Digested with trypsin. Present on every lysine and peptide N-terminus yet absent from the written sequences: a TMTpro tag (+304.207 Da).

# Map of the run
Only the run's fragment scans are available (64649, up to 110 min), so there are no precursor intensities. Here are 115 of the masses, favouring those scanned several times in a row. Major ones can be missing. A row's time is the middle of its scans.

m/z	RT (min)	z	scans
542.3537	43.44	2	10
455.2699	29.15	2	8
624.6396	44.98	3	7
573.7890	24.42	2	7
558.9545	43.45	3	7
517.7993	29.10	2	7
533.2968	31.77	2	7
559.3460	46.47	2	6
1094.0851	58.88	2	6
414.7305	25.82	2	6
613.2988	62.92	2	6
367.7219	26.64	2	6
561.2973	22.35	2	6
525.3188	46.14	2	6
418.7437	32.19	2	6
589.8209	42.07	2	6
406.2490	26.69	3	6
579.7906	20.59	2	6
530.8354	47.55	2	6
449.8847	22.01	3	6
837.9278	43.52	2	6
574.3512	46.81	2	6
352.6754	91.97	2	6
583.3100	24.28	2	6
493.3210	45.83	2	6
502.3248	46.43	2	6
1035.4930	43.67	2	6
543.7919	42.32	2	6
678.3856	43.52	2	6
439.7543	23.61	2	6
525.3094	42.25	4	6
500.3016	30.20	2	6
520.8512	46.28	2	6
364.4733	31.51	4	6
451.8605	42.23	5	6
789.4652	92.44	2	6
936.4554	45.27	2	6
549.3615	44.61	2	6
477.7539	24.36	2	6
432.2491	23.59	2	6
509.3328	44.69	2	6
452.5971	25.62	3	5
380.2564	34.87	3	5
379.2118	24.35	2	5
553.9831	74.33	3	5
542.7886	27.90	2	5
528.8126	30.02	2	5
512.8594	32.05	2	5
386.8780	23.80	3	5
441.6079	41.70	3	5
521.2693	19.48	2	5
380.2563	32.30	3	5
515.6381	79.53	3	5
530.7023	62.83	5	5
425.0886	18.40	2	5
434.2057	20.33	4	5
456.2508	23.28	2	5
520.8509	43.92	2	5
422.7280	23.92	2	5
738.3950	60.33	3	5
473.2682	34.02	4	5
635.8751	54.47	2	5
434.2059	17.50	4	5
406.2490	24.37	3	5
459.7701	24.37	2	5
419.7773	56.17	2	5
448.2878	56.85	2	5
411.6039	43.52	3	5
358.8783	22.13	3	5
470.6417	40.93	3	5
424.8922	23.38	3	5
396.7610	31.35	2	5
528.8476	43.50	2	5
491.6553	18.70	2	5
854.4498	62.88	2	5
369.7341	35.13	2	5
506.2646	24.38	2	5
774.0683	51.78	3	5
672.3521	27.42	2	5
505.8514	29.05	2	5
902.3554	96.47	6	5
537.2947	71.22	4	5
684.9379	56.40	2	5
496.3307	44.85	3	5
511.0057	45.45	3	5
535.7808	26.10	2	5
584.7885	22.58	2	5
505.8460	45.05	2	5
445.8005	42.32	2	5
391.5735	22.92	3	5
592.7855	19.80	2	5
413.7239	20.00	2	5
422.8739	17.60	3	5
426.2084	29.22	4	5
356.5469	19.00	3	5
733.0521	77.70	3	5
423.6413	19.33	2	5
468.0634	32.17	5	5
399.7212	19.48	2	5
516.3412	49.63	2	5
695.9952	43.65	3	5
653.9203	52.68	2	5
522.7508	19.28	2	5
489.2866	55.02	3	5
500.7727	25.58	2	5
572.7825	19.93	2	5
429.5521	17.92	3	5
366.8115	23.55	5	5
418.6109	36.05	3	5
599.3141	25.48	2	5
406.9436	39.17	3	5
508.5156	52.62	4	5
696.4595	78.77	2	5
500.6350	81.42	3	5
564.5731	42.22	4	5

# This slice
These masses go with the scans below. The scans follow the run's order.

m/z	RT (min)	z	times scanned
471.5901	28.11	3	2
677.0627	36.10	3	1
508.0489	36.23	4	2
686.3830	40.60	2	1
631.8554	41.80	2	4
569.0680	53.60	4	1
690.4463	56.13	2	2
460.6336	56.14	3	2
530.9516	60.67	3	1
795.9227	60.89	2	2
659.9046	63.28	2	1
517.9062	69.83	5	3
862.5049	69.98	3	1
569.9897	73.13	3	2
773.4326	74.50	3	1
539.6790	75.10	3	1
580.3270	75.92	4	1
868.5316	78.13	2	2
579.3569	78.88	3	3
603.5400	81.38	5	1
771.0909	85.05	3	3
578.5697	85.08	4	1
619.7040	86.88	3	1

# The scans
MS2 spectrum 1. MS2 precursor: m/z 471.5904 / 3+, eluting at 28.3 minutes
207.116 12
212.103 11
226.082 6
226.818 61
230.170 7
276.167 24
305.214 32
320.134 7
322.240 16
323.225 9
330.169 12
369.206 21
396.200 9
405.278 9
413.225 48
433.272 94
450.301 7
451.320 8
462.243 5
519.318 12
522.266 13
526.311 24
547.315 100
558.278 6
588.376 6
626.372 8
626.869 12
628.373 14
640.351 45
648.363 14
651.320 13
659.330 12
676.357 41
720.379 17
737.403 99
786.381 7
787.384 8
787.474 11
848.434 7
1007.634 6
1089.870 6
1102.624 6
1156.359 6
Peaks accounted for: 207.116 -> y3^2+ | 212.103 -> internal PN | 276.167 -> y2 | 305.214 -> whole tag | 369.206 -> y6^2+ | 396.200 -> y3-17 | 405.278 -> a1 | 413.225 -> y3 | 433.272 -> b1 | 462.243 -> internal PNIH | 519.318 -> a2 | 526.311 -> y4 | 547.315 -> b2 | 640.351 -> y5 | 648.363 -> a3 | 659.330 -> b3-17 | 676.357 -> b3 | 720.379 -> y6-17 | 737.403 -> y6 | 848.434 -> y7-18
Candidate: QNEPNIHTR
Match probability: 0.99

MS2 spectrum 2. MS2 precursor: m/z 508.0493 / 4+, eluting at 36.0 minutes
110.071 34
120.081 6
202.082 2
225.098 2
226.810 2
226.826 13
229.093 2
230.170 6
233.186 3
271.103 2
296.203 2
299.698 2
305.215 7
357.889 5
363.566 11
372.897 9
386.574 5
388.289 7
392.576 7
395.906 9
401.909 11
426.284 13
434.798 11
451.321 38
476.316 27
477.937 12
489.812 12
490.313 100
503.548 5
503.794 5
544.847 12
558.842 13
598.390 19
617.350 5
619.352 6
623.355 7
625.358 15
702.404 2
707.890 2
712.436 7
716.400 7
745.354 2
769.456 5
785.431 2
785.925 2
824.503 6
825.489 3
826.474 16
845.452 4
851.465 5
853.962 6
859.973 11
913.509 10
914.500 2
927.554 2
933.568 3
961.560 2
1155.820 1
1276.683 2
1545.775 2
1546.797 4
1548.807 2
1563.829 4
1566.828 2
Peaks accounted for: 110.071 -> imm(H) | 120.081 -> imm(F) | 202.082 -> internal SGG | 225.098 -> internal HS | 229.093 -> internal GGN | 299.698 -> y2^2+ | 305.215 -> whole tag | 372.897 -> b5^3+ | 401.909 -> b6^3+ | 426.284 -> b3^2+ | 451.321 -> y1 | 477.937 -> b9^3+ | 490.313 -> b4^2+ | 503.548 -> prec-18^4+ | 503.794 -> prec-17^4+ | 558.842 -> b5^2+ | 598.390 -> y2 | 707.890 -> b9-17^2+ | 712.436 -> y3 | 716.400 -> b9^2+ | 769.456 -> y4 | 826.474 -> y5 | 913.509 -> y6
Candidate: KGGQHSGGNFK
Match probability: 0.99

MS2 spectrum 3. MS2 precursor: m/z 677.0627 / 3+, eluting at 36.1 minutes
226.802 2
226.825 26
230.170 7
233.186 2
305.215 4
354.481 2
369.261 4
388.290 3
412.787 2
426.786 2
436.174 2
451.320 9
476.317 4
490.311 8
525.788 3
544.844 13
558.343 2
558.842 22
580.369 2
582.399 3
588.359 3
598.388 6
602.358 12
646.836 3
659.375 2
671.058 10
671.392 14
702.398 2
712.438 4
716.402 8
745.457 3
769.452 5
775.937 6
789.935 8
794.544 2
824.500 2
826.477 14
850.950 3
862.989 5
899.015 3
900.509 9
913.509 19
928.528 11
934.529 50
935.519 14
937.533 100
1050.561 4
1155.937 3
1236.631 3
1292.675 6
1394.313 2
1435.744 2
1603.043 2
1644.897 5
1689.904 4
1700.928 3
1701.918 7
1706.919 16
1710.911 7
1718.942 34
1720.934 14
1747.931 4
Same neutral mass as scan 2, at another charge and at about the same time. The peaks in common include scan 2's b5^2+, b9^2+, y1, y2, y3, y4, y5 and y6.
Peaks accounted for: 305.215 -> whole tag | 369.261 -> b1^2+ | 451.320 -> y1 | 490.311 -> b4^2+ | 525.788 -> y7^2+ | 558.842 -> b5^2+ | 598.388 -> y2 | 602.358 -> b6^2+ | 646.836 -> y10^2+ | 659.375 -> b8^2+ | 671.058 -> prec-18^3+ | 671.392 -> prec-17^3+ | 712.438 -> y3 | 716.402 -> b9^2+ | 769.452 -> y4 | 789.935 -> b10^2+ | 794.544 -> b2 | 826.477 -> y5 | 913.509 -> y6 | 1050.561 -> y7 | 1292.675 -> y10
Candidate: KGGQHSGGNFK
Match probability: 0.99

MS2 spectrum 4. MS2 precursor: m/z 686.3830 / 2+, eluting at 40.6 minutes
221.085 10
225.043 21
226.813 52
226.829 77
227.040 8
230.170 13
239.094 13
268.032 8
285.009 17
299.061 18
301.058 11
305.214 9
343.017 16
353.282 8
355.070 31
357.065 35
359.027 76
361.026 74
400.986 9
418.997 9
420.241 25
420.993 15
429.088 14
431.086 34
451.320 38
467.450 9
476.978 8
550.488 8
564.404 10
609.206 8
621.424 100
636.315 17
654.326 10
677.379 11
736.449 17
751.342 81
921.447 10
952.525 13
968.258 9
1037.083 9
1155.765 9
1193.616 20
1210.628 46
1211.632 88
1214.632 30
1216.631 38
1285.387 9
Peaks accounted for: 305.214 -> whole tag | 420.241 -> b1 | 451.320 -> y1 | 564.404 -> y2 | 621.424 -> y3 | 636.315 -> b3 | 677.379 -> prec-18^2+ | 736.449 -> y4 | 751.342 -> b4 | 921.447 -> b6 | 952.525 -> y6
Candidate: DSEN[+0.9840]GIK
Match probability: 0.99

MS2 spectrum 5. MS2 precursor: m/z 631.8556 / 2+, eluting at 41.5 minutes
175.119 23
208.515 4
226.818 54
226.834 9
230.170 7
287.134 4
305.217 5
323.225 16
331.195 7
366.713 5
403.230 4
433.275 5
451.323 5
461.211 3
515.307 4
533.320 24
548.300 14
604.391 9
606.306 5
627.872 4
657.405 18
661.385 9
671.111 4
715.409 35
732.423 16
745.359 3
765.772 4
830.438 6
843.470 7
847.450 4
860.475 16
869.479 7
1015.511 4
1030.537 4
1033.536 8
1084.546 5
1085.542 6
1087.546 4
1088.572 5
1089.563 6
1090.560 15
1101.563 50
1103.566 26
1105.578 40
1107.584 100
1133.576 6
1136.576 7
Peaks accounted for: 175.119 -> y1 | 287.134 -> y2-17 | 305.217 -> whole tag | 403.230 -> y3 | 433.275 -> b1 | 548.300 -> b2 | 661.385 -> b3 | 715.409 -> y6 | 732.423 -> b4 | 830.438 -> y7 | 860.475 -> b5
Candidate: QN[+0.9840]LAQVER
Match probability: 0.99

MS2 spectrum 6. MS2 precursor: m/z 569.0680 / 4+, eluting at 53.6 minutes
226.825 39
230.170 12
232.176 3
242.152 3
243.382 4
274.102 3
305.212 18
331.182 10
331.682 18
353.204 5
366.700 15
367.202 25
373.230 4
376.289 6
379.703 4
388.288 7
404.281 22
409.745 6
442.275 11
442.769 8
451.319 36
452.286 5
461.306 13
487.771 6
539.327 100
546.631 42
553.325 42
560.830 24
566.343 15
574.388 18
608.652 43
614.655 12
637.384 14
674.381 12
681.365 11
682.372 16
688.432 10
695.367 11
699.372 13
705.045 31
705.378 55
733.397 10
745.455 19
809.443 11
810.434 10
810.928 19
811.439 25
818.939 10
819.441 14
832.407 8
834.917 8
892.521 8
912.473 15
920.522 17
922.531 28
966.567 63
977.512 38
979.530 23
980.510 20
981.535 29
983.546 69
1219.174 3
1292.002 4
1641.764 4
Peaks accounted for: 305.212 -> whole tag | 442.769 -> b4^2+ | 451.319 -> y1 | 452.286 -> b1 | 560.830 -> b6-17^2+ | 566.343 -> y2 | 637.384 -> y3 | 695.367 -> y10^2+ | 810.434 -> b11-17^2+ | 818.939 -> b11^2+ | 819.441 -> b11^2+ 13C
Candidate: FYLRPRPETGDADK
Match probability: 0.90

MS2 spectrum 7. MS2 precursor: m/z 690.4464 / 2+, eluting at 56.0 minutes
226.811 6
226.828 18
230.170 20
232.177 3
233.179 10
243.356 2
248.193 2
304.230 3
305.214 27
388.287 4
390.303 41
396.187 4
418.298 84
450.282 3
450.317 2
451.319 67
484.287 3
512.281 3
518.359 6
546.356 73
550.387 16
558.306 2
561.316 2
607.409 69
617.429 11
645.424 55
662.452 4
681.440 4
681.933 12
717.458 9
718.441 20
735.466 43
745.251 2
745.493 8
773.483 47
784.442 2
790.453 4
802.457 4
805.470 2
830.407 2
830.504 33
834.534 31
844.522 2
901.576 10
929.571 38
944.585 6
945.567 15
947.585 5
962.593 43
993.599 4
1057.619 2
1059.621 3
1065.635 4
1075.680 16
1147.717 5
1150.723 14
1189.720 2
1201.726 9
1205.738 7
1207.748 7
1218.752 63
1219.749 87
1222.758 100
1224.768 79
Peaks accounted for: 305.214 -> whole tag | 390.303 -> a1 | 418.298 -> b1 | 451.319 -> y1 | 518.359 -> a2 | 546.356 -> b2 | 550.387 -> y2 | 607.409 -> y3 | 617.429 -> a3 | 645.424 -> b3 | 681.440 -> prec-18^2+ | 681.933 -> prec-17^2+ | 717.458 -> y4-18 | 718.441 -> y4-17 | 735.466 -> y4 | 745.493 -> a4 | 773.483 -> b4 | 830.504 -> b5 | 834.534 -> y5 | 901.576 -> a6 | 929.571 -> b6 | 945.567 -> y6-17 | 962.593 -> y6
Candidate: IQVQGVK
Match probability: 0.99

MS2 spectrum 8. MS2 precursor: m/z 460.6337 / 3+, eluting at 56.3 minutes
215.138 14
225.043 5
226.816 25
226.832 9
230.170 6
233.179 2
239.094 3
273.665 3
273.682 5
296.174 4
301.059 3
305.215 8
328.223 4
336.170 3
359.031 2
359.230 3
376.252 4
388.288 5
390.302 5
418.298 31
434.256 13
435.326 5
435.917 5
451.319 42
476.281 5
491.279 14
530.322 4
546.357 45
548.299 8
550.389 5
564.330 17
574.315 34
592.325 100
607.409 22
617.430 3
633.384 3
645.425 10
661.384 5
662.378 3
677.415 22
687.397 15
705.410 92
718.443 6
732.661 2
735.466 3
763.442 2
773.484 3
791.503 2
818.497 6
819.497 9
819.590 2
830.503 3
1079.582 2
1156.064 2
The same neutral mass as scan 7, in a different charge state and at about the same time. Recurring here: scan 7's b2, b3, b4, b5, y1, y2, y3 and y4.
Peaks accounted for: 305.215 -> whole tag | 390.302 -> a1 | 418.298 -> b1 | 451.319 -> y1 | 546.357 -> b2 | 550.389 -> y2 | 607.409 -> y3 | 617.430 -> a3 | 645.425 -> b3 | 718.443 -> y4-17 | 735.466 -> y4 | 773.484 -> b4 | 830.503 -> b5
Candidate: IQVQGVK
Match probability: 0.99

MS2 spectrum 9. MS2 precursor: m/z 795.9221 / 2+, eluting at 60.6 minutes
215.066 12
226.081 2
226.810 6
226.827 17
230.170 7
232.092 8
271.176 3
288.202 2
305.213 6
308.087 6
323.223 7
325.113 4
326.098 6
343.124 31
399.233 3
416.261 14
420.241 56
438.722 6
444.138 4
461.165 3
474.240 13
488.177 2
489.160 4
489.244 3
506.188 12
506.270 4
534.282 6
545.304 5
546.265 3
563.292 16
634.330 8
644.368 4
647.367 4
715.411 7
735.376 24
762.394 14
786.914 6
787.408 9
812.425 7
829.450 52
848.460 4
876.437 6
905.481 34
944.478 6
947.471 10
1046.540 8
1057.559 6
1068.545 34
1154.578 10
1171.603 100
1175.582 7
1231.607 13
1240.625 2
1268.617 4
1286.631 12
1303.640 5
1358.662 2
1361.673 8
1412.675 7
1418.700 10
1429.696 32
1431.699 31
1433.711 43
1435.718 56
Peaks accounted for: 271.176 -> y2-17 | 288.202 -> y2 | 305.213 -> whole tag | 399.233 -> y3-17 | 416.261 -> y3 | 420.241 -> b1 | 534.282 -> b2 | 545.304 -> y4 | 644.368 -> y5 | 647.367 -> b3 | 715.411 -> y6 | 762.394 -> b4 | 786.914 -> prec-18^2+ | 787.408 -> prec-17^2+ | 812.425 -> y7-17 | 829.450 -> y7 | 876.437 -> b5 | 944.478 -> y8 | 947.471 -> b6 | 1046.540 -> b7 | 1057.559 -> y9 | 1154.578 -> y10-17 | 1171.603 -> y10 | 1175.582 -> b8 | 1303.640 -> b9
Candidate: N[+0.9840]NLDNAVEQLR
Match probability: 0.99

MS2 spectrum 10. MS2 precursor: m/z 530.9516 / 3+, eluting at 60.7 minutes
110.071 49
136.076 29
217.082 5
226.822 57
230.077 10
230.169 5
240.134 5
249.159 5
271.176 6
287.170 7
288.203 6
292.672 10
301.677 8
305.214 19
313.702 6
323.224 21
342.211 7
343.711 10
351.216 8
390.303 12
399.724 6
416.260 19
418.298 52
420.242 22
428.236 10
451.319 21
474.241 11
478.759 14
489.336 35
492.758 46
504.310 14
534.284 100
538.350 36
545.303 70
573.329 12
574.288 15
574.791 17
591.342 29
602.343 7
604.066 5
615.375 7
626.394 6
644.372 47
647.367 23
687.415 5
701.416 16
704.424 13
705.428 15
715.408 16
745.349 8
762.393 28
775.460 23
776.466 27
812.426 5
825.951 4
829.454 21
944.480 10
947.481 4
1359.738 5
The same neutral mass as scan 9, in a different charge state and at about the same time. Recurring here: scan 9's b6, y2, y3, y4, y5, y6, y7 and y8.
Peaks accounted for: 271.176 -> y2-17 | 288.203 -> y2 | 305.214 -> whole tag | 416.260 -> y3 | 420.242 -> b1 | 534.284 -> b2 | 545.303 -> y4 | 644.372 -> y5 | 647.367 -> b3 | 715.408 -> y6 | 762.393 -> b4 | 812.426 -> y7-17 | 829.454 -> y7 | 944.480 -> y8 | 947.481 -> b6
Candidate: N[+0.9840]NLDNAVEQLR
Match probability: 0.95

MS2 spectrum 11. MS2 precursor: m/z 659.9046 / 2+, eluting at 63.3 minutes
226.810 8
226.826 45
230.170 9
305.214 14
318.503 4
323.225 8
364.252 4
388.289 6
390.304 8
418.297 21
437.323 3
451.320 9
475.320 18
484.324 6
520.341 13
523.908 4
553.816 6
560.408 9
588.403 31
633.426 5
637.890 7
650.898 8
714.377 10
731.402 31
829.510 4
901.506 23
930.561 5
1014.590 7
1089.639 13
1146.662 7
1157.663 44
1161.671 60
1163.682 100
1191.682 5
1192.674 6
Peaks accounted for: 305.214 -> whole tag | 390.304 -> a1 | 418.297 -> b1 | 475.320 -> b2 | 560.408 -> a3 | 588.403 -> b3 | 650.898 -> prec-18^2+ | 714.377 -> y7-17 | 731.402 -> y7 | 829.510 -> b6 | 901.506 -> y9 | 930.561 -> b7
Candidate: LGLPGSTITR
Match probability: 0.80

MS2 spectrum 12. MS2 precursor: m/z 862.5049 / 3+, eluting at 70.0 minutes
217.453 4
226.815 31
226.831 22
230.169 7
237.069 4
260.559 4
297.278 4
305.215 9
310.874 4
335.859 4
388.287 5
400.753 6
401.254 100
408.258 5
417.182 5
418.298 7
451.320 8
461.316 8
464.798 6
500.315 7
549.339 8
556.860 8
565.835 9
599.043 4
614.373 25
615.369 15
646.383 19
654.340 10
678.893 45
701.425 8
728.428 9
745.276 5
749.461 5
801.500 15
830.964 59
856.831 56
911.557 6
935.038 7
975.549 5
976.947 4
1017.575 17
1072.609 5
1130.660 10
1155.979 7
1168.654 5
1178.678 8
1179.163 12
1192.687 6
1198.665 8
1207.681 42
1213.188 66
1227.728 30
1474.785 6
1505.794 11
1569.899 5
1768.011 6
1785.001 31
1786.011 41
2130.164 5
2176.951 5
Peaks accounted for: 305.215 -> whole tag | 401.254 -> y4^2+ | 408.258 -> b5^2+ | 461.316 -> b1 | 464.798 -> b6^2+ | 500.315 -> b7^2+ | 556.860 -> b8^2+ | 565.835 -> y7^2+ | 614.373 -> b9^2+ | 615.369 -> y8^2+ | 678.893 -> b10^2+ | 701.425 -> b4-17 | 728.428 -> b11^2+ | 801.500 -> y4 | 856.831 -> prec-17^3+ | 911.557 -> b6-17 | 1017.575 -> y6 | 1130.660 -> y7 | 1227.728 -> b9 | 1785.001 -> b14 | 1786.011 -> b14 13C
Candidate: RGSLPIALDEVITDGHKR
Match probability: 0.99

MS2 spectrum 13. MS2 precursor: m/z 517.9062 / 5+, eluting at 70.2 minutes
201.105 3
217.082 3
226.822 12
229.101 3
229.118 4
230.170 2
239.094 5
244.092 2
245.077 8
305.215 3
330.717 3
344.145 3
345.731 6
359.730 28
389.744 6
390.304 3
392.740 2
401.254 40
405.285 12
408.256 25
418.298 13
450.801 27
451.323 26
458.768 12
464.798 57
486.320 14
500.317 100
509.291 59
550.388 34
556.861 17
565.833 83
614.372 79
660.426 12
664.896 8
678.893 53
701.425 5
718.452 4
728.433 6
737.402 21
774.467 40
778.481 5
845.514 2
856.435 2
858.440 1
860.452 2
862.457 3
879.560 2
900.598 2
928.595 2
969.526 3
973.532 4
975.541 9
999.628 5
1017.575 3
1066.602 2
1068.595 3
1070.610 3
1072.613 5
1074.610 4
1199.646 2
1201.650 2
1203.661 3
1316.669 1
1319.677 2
The same neutral mass as scan 12, at another charge and at about the same time. The peaks in common include scan 12's b7^2+, b8^2+, b9^2+, b10^2+, b11^2+, y4^2+, y6 and y7^2+.
Peaks accounted for: 217.082 -> internal TD | 229.118 -> internal LD | 245.077 -> internal DE | 305.215 -> whole tag | 344.145 -> internal DEV | 359.730 -> b4^2+ | 392.740 -> y4-17^2+ | 401.254 -> y4^2+ | 408.256 -> b5^2+ | 458.768 -> y5^2+ | 464.798 -> b6^2+ | 500.317 -> b7^2+ | 509.291 -> y6^2+ | 556.861 -> b8^2+ | 565.833 -> y7^2+ | 614.372 -> b9^2+ | 678.893 -> b10^2+ | 701.425 -> b4-17 | 718.452 -> b4 | 728.433 -> b11^2+ | 737.402 -> y10^2+ | 900.598 -> a6 | 928.595 -> b6 | 999.628 -> b7 | 1017.575 -> y6
Candidate: RGSLPIALDEVITDGHKR
Match probability: 0.99

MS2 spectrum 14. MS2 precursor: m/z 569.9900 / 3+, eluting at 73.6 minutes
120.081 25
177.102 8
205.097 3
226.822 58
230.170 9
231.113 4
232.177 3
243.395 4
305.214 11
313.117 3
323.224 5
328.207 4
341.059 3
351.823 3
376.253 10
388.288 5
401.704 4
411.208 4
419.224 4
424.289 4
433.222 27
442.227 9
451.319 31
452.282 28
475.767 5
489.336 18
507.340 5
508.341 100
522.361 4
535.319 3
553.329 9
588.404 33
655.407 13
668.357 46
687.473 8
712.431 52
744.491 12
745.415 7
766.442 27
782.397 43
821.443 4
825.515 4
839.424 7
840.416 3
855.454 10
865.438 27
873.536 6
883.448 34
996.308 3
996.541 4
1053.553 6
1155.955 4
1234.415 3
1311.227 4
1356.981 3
Peaks accounted for: 120.081 -> imm(F) | 177.102 -> internal GF-28 | 205.097 -> internal GF | 305.214 -> whole tag | 328.207 -> y3^2+ | 424.289 -> a1 | 451.319 -> y1 | 452.282 -> b1 | 508.341 -> y2 | 535.319 -> b2-18 | 553.329 -> b2 | 655.407 -> y3 | 668.357 -> b3 | 712.431 -> y4 | 782.397 -> b4 | 825.515 -> y5 | 855.454 -> a5 | 865.438 -> b5-18 | 883.448 -> b5 | 996.541 -> b6 | 1053.553 -> b7
Candidate: FTDNTLGFGK
Match probability: 0.99

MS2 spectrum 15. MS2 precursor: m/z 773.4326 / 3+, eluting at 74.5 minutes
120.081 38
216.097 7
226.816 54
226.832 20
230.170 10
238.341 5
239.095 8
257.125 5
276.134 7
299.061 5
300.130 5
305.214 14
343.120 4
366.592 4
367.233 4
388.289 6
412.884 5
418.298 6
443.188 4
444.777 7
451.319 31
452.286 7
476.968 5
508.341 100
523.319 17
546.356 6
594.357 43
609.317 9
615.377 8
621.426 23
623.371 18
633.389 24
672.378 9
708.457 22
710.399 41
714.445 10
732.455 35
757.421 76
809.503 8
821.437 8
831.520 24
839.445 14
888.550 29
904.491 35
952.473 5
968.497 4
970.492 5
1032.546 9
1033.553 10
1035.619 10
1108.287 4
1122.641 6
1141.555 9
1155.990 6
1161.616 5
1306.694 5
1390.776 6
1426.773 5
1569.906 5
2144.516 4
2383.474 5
Peaks accounted for: 120.081 -> imm(F) | 216.097 -> internal NT | 305.214 -> whole tag | 418.298 -> b1 | 451.319 -> y1 | 508.341 -> y2 | 546.356 -> b3 | 615.377 -> b4-18 | 621.426 -> y3 | 633.389 -> b4 | 708.457 -> y4 | 714.445 -> b5-18 | 732.455 -> b5 | 809.503 -> y5 | 831.520 -> b6 | 888.550 -> b7 | 1035.619 -> b8 | 1122.641 -> b9 | 1306.694 -> b11-18
Candidate: LGASVVGFSDSANTSLGK
Match probability: 0.99

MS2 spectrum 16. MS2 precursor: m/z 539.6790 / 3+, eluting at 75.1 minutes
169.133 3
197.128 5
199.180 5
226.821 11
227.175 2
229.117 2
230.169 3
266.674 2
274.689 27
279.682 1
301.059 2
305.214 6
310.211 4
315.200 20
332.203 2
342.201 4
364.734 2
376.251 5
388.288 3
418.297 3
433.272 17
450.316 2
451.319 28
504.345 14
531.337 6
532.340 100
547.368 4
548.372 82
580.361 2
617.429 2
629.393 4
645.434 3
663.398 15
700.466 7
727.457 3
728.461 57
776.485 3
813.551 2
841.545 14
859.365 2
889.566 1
Peaks accounted for: 169.133 -> internal VP-28 | 197.128 -> internal VP | 199.180 -> internal LI-28 | 227.175 -> internal LI | 229.117 -> internal ID | 274.689 -> y2^2+ | 305.214 -> whole tag | 310.211 -> internal PVL | 332.203 -> y3^2+ | 342.201 -> internal LID | 376.251 -> b1 | 433.272 -> b2 | 451.319 -> y1 | 504.345 -> a3 | 532.340 -> b3 | 548.372 -> y2 | 629.393 -> b4 | 663.398 -> y3 | 700.466 -> a5 | 728.461 -> b5 | 776.485 -> y4 | 813.551 -> a6 | 841.545 -> b6 | 889.566 -> y5
Candidate: AGVPVLIDPK
Match probability: 0.99

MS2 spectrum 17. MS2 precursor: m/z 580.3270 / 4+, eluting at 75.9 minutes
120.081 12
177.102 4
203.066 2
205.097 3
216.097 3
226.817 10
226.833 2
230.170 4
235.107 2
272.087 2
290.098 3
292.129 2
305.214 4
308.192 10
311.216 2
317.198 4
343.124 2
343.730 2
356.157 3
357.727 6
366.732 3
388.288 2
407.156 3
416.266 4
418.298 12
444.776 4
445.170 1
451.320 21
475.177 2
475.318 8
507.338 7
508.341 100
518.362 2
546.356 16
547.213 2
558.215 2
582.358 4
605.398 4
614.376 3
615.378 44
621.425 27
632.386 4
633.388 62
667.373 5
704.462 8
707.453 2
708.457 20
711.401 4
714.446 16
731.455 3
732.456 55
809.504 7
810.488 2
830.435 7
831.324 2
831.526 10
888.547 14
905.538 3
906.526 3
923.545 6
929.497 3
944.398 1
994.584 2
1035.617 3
Same neutral mass as scan 15, in a different charge state. Shared peaks include that scan's b6, b7, b8, y1, y2, y3, y4 and y5.
Peaks accounted for: 120.081 -> imm(F) | 177.102 -> internal GF-28 | 203.066 -> internal SD | 205.097 -> internal GF | 216.097 -> internal NT | 235.107 -> internal FS | 272.087 -> internal SDS-18 | 290.098 -> internal SDS | 292.129 -> internal GFS | 305.214 -> whole tag | 311.216 -> y3^2+ | 407.156 -> internal GFSD | 418.298 -> b1 | 451.320 -> y1 | 475.318 -> b2 | 508.341 -> y2 | 518.362 -> a3 | 546.356 -> b3 | 615.378 -> b4-18 | 621.425 -> y3 | 633.388 -> b4 | 704.462 -> a5 | 708.457 -> y4 | 714.446 -> b5-18 | 732.456 -> b5 | 809.504 -> y5 | 831.526 -> b6 | 888.547 -> b7 | 905.538 -> y6-18 | 906.526 -> y6-17 | 923.545 -> y6 | 994.584 -> y7 | 1035.617 -> b8
Candidate: LGASVVGFSDSANTSLGK
Match probability: 0.99

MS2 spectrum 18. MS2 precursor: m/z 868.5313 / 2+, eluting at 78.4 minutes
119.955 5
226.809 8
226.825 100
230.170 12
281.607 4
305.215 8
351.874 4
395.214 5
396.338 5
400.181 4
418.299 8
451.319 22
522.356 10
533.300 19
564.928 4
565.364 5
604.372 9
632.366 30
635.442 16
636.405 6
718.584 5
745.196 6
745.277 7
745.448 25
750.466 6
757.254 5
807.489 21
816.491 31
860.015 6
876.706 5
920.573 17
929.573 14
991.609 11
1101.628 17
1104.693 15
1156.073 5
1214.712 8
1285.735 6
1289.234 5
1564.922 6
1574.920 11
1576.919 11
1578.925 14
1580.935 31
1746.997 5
Peaks accounted for: 305.215 -> whole tag | 451.319 -> y1 | 522.356 -> y2 | 533.300 -> b2 | 604.372 -> a3 | 632.366 -> b3 | 635.442 -> y3 | 745.448 -> b4 | 750.466 -> y4 | 807.489 -> y5 | 816.491 -> b5 | 860.015 -> prec-17^2+ | 920.573 -> y6 | 929.573 -> b6 | 991.609 -> y7 | 1101.628 -> b8 | 1104.693 -> y8 | 1214.712 -> b9 | 1285.735 -> b10
Candidate: NNVLALGDLAK
Match probability: 0.99

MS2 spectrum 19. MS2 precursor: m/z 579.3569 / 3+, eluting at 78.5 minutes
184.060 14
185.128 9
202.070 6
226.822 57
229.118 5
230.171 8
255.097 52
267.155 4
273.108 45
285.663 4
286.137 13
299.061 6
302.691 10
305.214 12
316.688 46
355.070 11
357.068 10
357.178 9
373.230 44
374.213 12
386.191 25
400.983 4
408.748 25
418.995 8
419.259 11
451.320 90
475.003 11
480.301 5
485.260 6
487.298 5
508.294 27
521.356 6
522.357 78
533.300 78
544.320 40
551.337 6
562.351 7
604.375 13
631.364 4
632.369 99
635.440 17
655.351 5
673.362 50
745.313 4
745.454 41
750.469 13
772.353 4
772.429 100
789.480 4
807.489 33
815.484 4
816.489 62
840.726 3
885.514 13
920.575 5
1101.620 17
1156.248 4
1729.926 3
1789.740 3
Same neutral mass as scan 18, at another charge and at about the same time. Recurring here: scan 18's b5, b8, y1, y2, y3, y4, y5 and y6.
Peaks accounted for: 185.128 -> internal LA | 229.118 -> internal DL | 286.137 -> internal LGD | 305.214 -> whole tag | 357.178 -> internal ALGD | 419.259 -> b1 | 451.320 -> y1 | 522.357 -> y2 | 533.300 -> b2 | 604.375 -> a3 | 632.369 -> b3 | 635.440 -> y3 | 745.454 -> b4 | 750.469 -> y4 | 789.480 -> y5-18 | 807.489 -> y5 | 816.489 -> b5 | 920.575 -> y6 | 1101.620 -> b8
Candidate: NNVLALGDLAK
Match probability: 0.99

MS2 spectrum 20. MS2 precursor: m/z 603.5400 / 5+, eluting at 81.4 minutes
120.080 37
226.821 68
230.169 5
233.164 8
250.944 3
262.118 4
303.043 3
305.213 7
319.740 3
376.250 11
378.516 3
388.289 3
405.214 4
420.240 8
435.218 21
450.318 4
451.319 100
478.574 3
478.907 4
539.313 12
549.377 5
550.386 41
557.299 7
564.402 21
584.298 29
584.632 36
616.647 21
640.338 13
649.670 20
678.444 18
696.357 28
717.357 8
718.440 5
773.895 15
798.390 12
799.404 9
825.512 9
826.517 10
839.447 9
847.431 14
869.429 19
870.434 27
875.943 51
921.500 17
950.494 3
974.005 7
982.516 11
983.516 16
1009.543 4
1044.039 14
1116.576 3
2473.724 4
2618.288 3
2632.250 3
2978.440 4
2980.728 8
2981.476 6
Peaks accounted for: 120.080 -> imm(F) | 305.213 -> whole tag | 405.214 -> internal ASVF | 420.240 -> b1 | 451.319 -> y1 | 478.574 -> b9^3+ | 478.907 -> b9^3+ 13C | 550.386 -> y2 | 557.299 -> b2 | 584.298 -> b12^3+ | 584.632 -> b12^3+ 13C | 616.647 -> b13^3+ | 649.670 -> b14^3+ | 717.357 -> b9^2+ | 773.895 -> b10^2+ | 847.431 -> b11^2+ | 875.943 -> b12^2+ | 974.005 -> b14^2+ | 1044.039 -> b16-18^2+
Candidate: DHPEVHREEIFGPVASVFIVK
Match probability: 0.98

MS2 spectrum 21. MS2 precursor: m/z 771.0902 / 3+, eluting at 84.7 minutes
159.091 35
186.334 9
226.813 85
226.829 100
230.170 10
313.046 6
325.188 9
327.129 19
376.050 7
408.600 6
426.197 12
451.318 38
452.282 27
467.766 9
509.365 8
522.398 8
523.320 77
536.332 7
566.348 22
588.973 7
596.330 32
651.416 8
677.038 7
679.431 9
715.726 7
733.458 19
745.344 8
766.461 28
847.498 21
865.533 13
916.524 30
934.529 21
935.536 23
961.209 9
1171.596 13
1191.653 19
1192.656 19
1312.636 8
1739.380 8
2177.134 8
Peaks accounted for: 159.091 -> imm(W) | 325.188 -> internal PLN | 327.129 -> internal PDN | 426.197 -> internal PDNV | 451.318 -> y1 | 452.282 -> b1 | 523.320 -> b2 | 566.348 -> y2 | 596.330 -> y8^2+ | 679.431 -> y3 | 733.458 -> b4 | 766.461 -> y4 | 847.498 -> b5 | 865.533 -> y5 | 916.524 -> b6-18 | 934.529 -> b6 | 935.536 -> b6 13C | 1191.653 -> y8 | 1192.656 -> y8 13C
Candidate: FAPLNSWPDNVSLDK
Match probability: 0.99

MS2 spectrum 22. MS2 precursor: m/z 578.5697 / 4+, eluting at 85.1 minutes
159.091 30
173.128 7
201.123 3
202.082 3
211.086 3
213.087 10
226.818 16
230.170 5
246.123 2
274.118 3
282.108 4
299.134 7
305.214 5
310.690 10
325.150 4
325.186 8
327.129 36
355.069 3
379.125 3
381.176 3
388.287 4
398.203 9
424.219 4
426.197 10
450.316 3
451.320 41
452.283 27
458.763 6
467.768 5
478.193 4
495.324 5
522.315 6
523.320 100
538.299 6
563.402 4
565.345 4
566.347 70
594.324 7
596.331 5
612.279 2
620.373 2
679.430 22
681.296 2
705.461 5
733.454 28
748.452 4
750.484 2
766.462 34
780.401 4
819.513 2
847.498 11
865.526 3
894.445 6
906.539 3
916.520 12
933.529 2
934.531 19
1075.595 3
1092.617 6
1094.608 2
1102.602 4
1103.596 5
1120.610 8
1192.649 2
Same neutral mass as scan 21, at another charge and at about the same time. Shared peaks include scan 21's b5, b6, y1, y2, y3, y4, y5 and y8^2+.
Peaks accounted for: 159.091 -> imm(W) | 173.128 -> internal SL-28 | 201.123 -> internal SL | 202.082 -> internal NS | 213.087 -> internal PD | 246.123 -> internal SW-28 | 274.118 -> internal SW | 305.214 -> whole tag | 325.186 -> internal PLN | 327.129 -> internal PDN | 426.197 -> internal PDNV | 451.320 -> y1 | 452.283 -> b1 | 495.324 -> a2 | 523.320 -> b2 | 566.347 -> y2 | 596.331 -> y8^2+ | 620.373 -> b3 | 679.430 -> y3 | 705.461 -> a4 | 733.454 -> b4 | 748.452 -> y4-18 | 766.462 -> y4 | 847.498 -> b5 | 865.526 -> y5 | 906.539 -> a6 | 916.520 -> b6-18 | 934.531 -> b6 | 1092.617 -> a7 | 1094.608 -> y7 | 1102.602 -> b7-18 | 1103.596 -> b7-18 13C | 1120.610 -> b7
Candidate: FAPLNSWPDNVSLDK
Match probability: 0.99

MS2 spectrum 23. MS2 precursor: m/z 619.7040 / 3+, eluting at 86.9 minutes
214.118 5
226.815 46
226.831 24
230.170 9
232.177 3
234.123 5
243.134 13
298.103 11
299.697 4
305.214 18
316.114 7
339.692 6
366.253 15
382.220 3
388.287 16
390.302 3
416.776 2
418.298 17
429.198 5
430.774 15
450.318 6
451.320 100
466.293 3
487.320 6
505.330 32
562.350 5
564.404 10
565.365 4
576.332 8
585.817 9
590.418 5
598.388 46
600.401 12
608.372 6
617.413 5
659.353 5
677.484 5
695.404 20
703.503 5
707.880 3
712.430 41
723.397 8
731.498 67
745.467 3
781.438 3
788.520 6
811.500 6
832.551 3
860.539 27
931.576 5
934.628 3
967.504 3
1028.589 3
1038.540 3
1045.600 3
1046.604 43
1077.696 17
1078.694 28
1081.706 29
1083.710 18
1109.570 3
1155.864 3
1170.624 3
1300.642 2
Peaks accounted for: 214.118 -> internal VN | 243.134 -> internal LE | 298.103 -> internal EAD-18 | 299.697 -> y2^2+ | 305.214 -> whole tag | 316.114 -> internal EAD | 390.302 -> a1 | 418.298 -> b1 | 429.198 -> internal LEAD | 451.320 -> y1 | 487.320 -> b2-18 | 505.330 -> b2 | 590.418 -> a3 | 598.388 -> y2 | 600.401 -> b3-18 | 695.404 -> y3-17 | 703.503 -> a4 | 712.430 -> y3 | 731.498 -> b4 | 811.500 -> y4 | 832.551 -> a5 | 860.539 -> b5 | 931.576 -> b6 | 1028.589 -> b7-18 | 1046.604 -> b7 | 1109.570 -> y7-17
Candidate: LSLLEADVNFK
Match probability: 0.99

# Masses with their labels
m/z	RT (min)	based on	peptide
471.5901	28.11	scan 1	QNEPNIHTR
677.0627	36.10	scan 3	KGGQHSGGNFK
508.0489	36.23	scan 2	KGGQHSGGNFK
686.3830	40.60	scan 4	DSEN[+0.9840]GIK
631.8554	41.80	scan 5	QN[+0.9840]LAQVER
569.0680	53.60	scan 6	FYLRPRPETGDADK
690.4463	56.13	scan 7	IQVQGVK
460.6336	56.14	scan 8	IQVQGVK
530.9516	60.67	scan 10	N[+0.9840]NLDNAVEQLR
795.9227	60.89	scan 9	N[+0.9840]NLDNAVEQLR
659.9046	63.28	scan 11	LGLPGSTITR (uncertain)
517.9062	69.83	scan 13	RGSLPIALDEVITDGHKR
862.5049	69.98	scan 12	RGSLPIALDEVITDGHKR
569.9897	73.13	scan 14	FTDNTLGFGK
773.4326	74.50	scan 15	LGASVVGFSDSANTSLGK
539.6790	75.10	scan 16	AGVPVLIDPK
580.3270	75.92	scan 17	LGASVVGFSDSANTSLGK
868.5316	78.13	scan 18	NNVLALGDLAK
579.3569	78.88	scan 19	NNVLALGDLAK
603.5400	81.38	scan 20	DHPEVHREEIFGPVASVFIVK
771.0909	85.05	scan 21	FAPLNSWPDNVSLDK
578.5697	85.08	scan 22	FAPLNSWPDNVSLDK
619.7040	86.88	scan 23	LSLLEADVNFK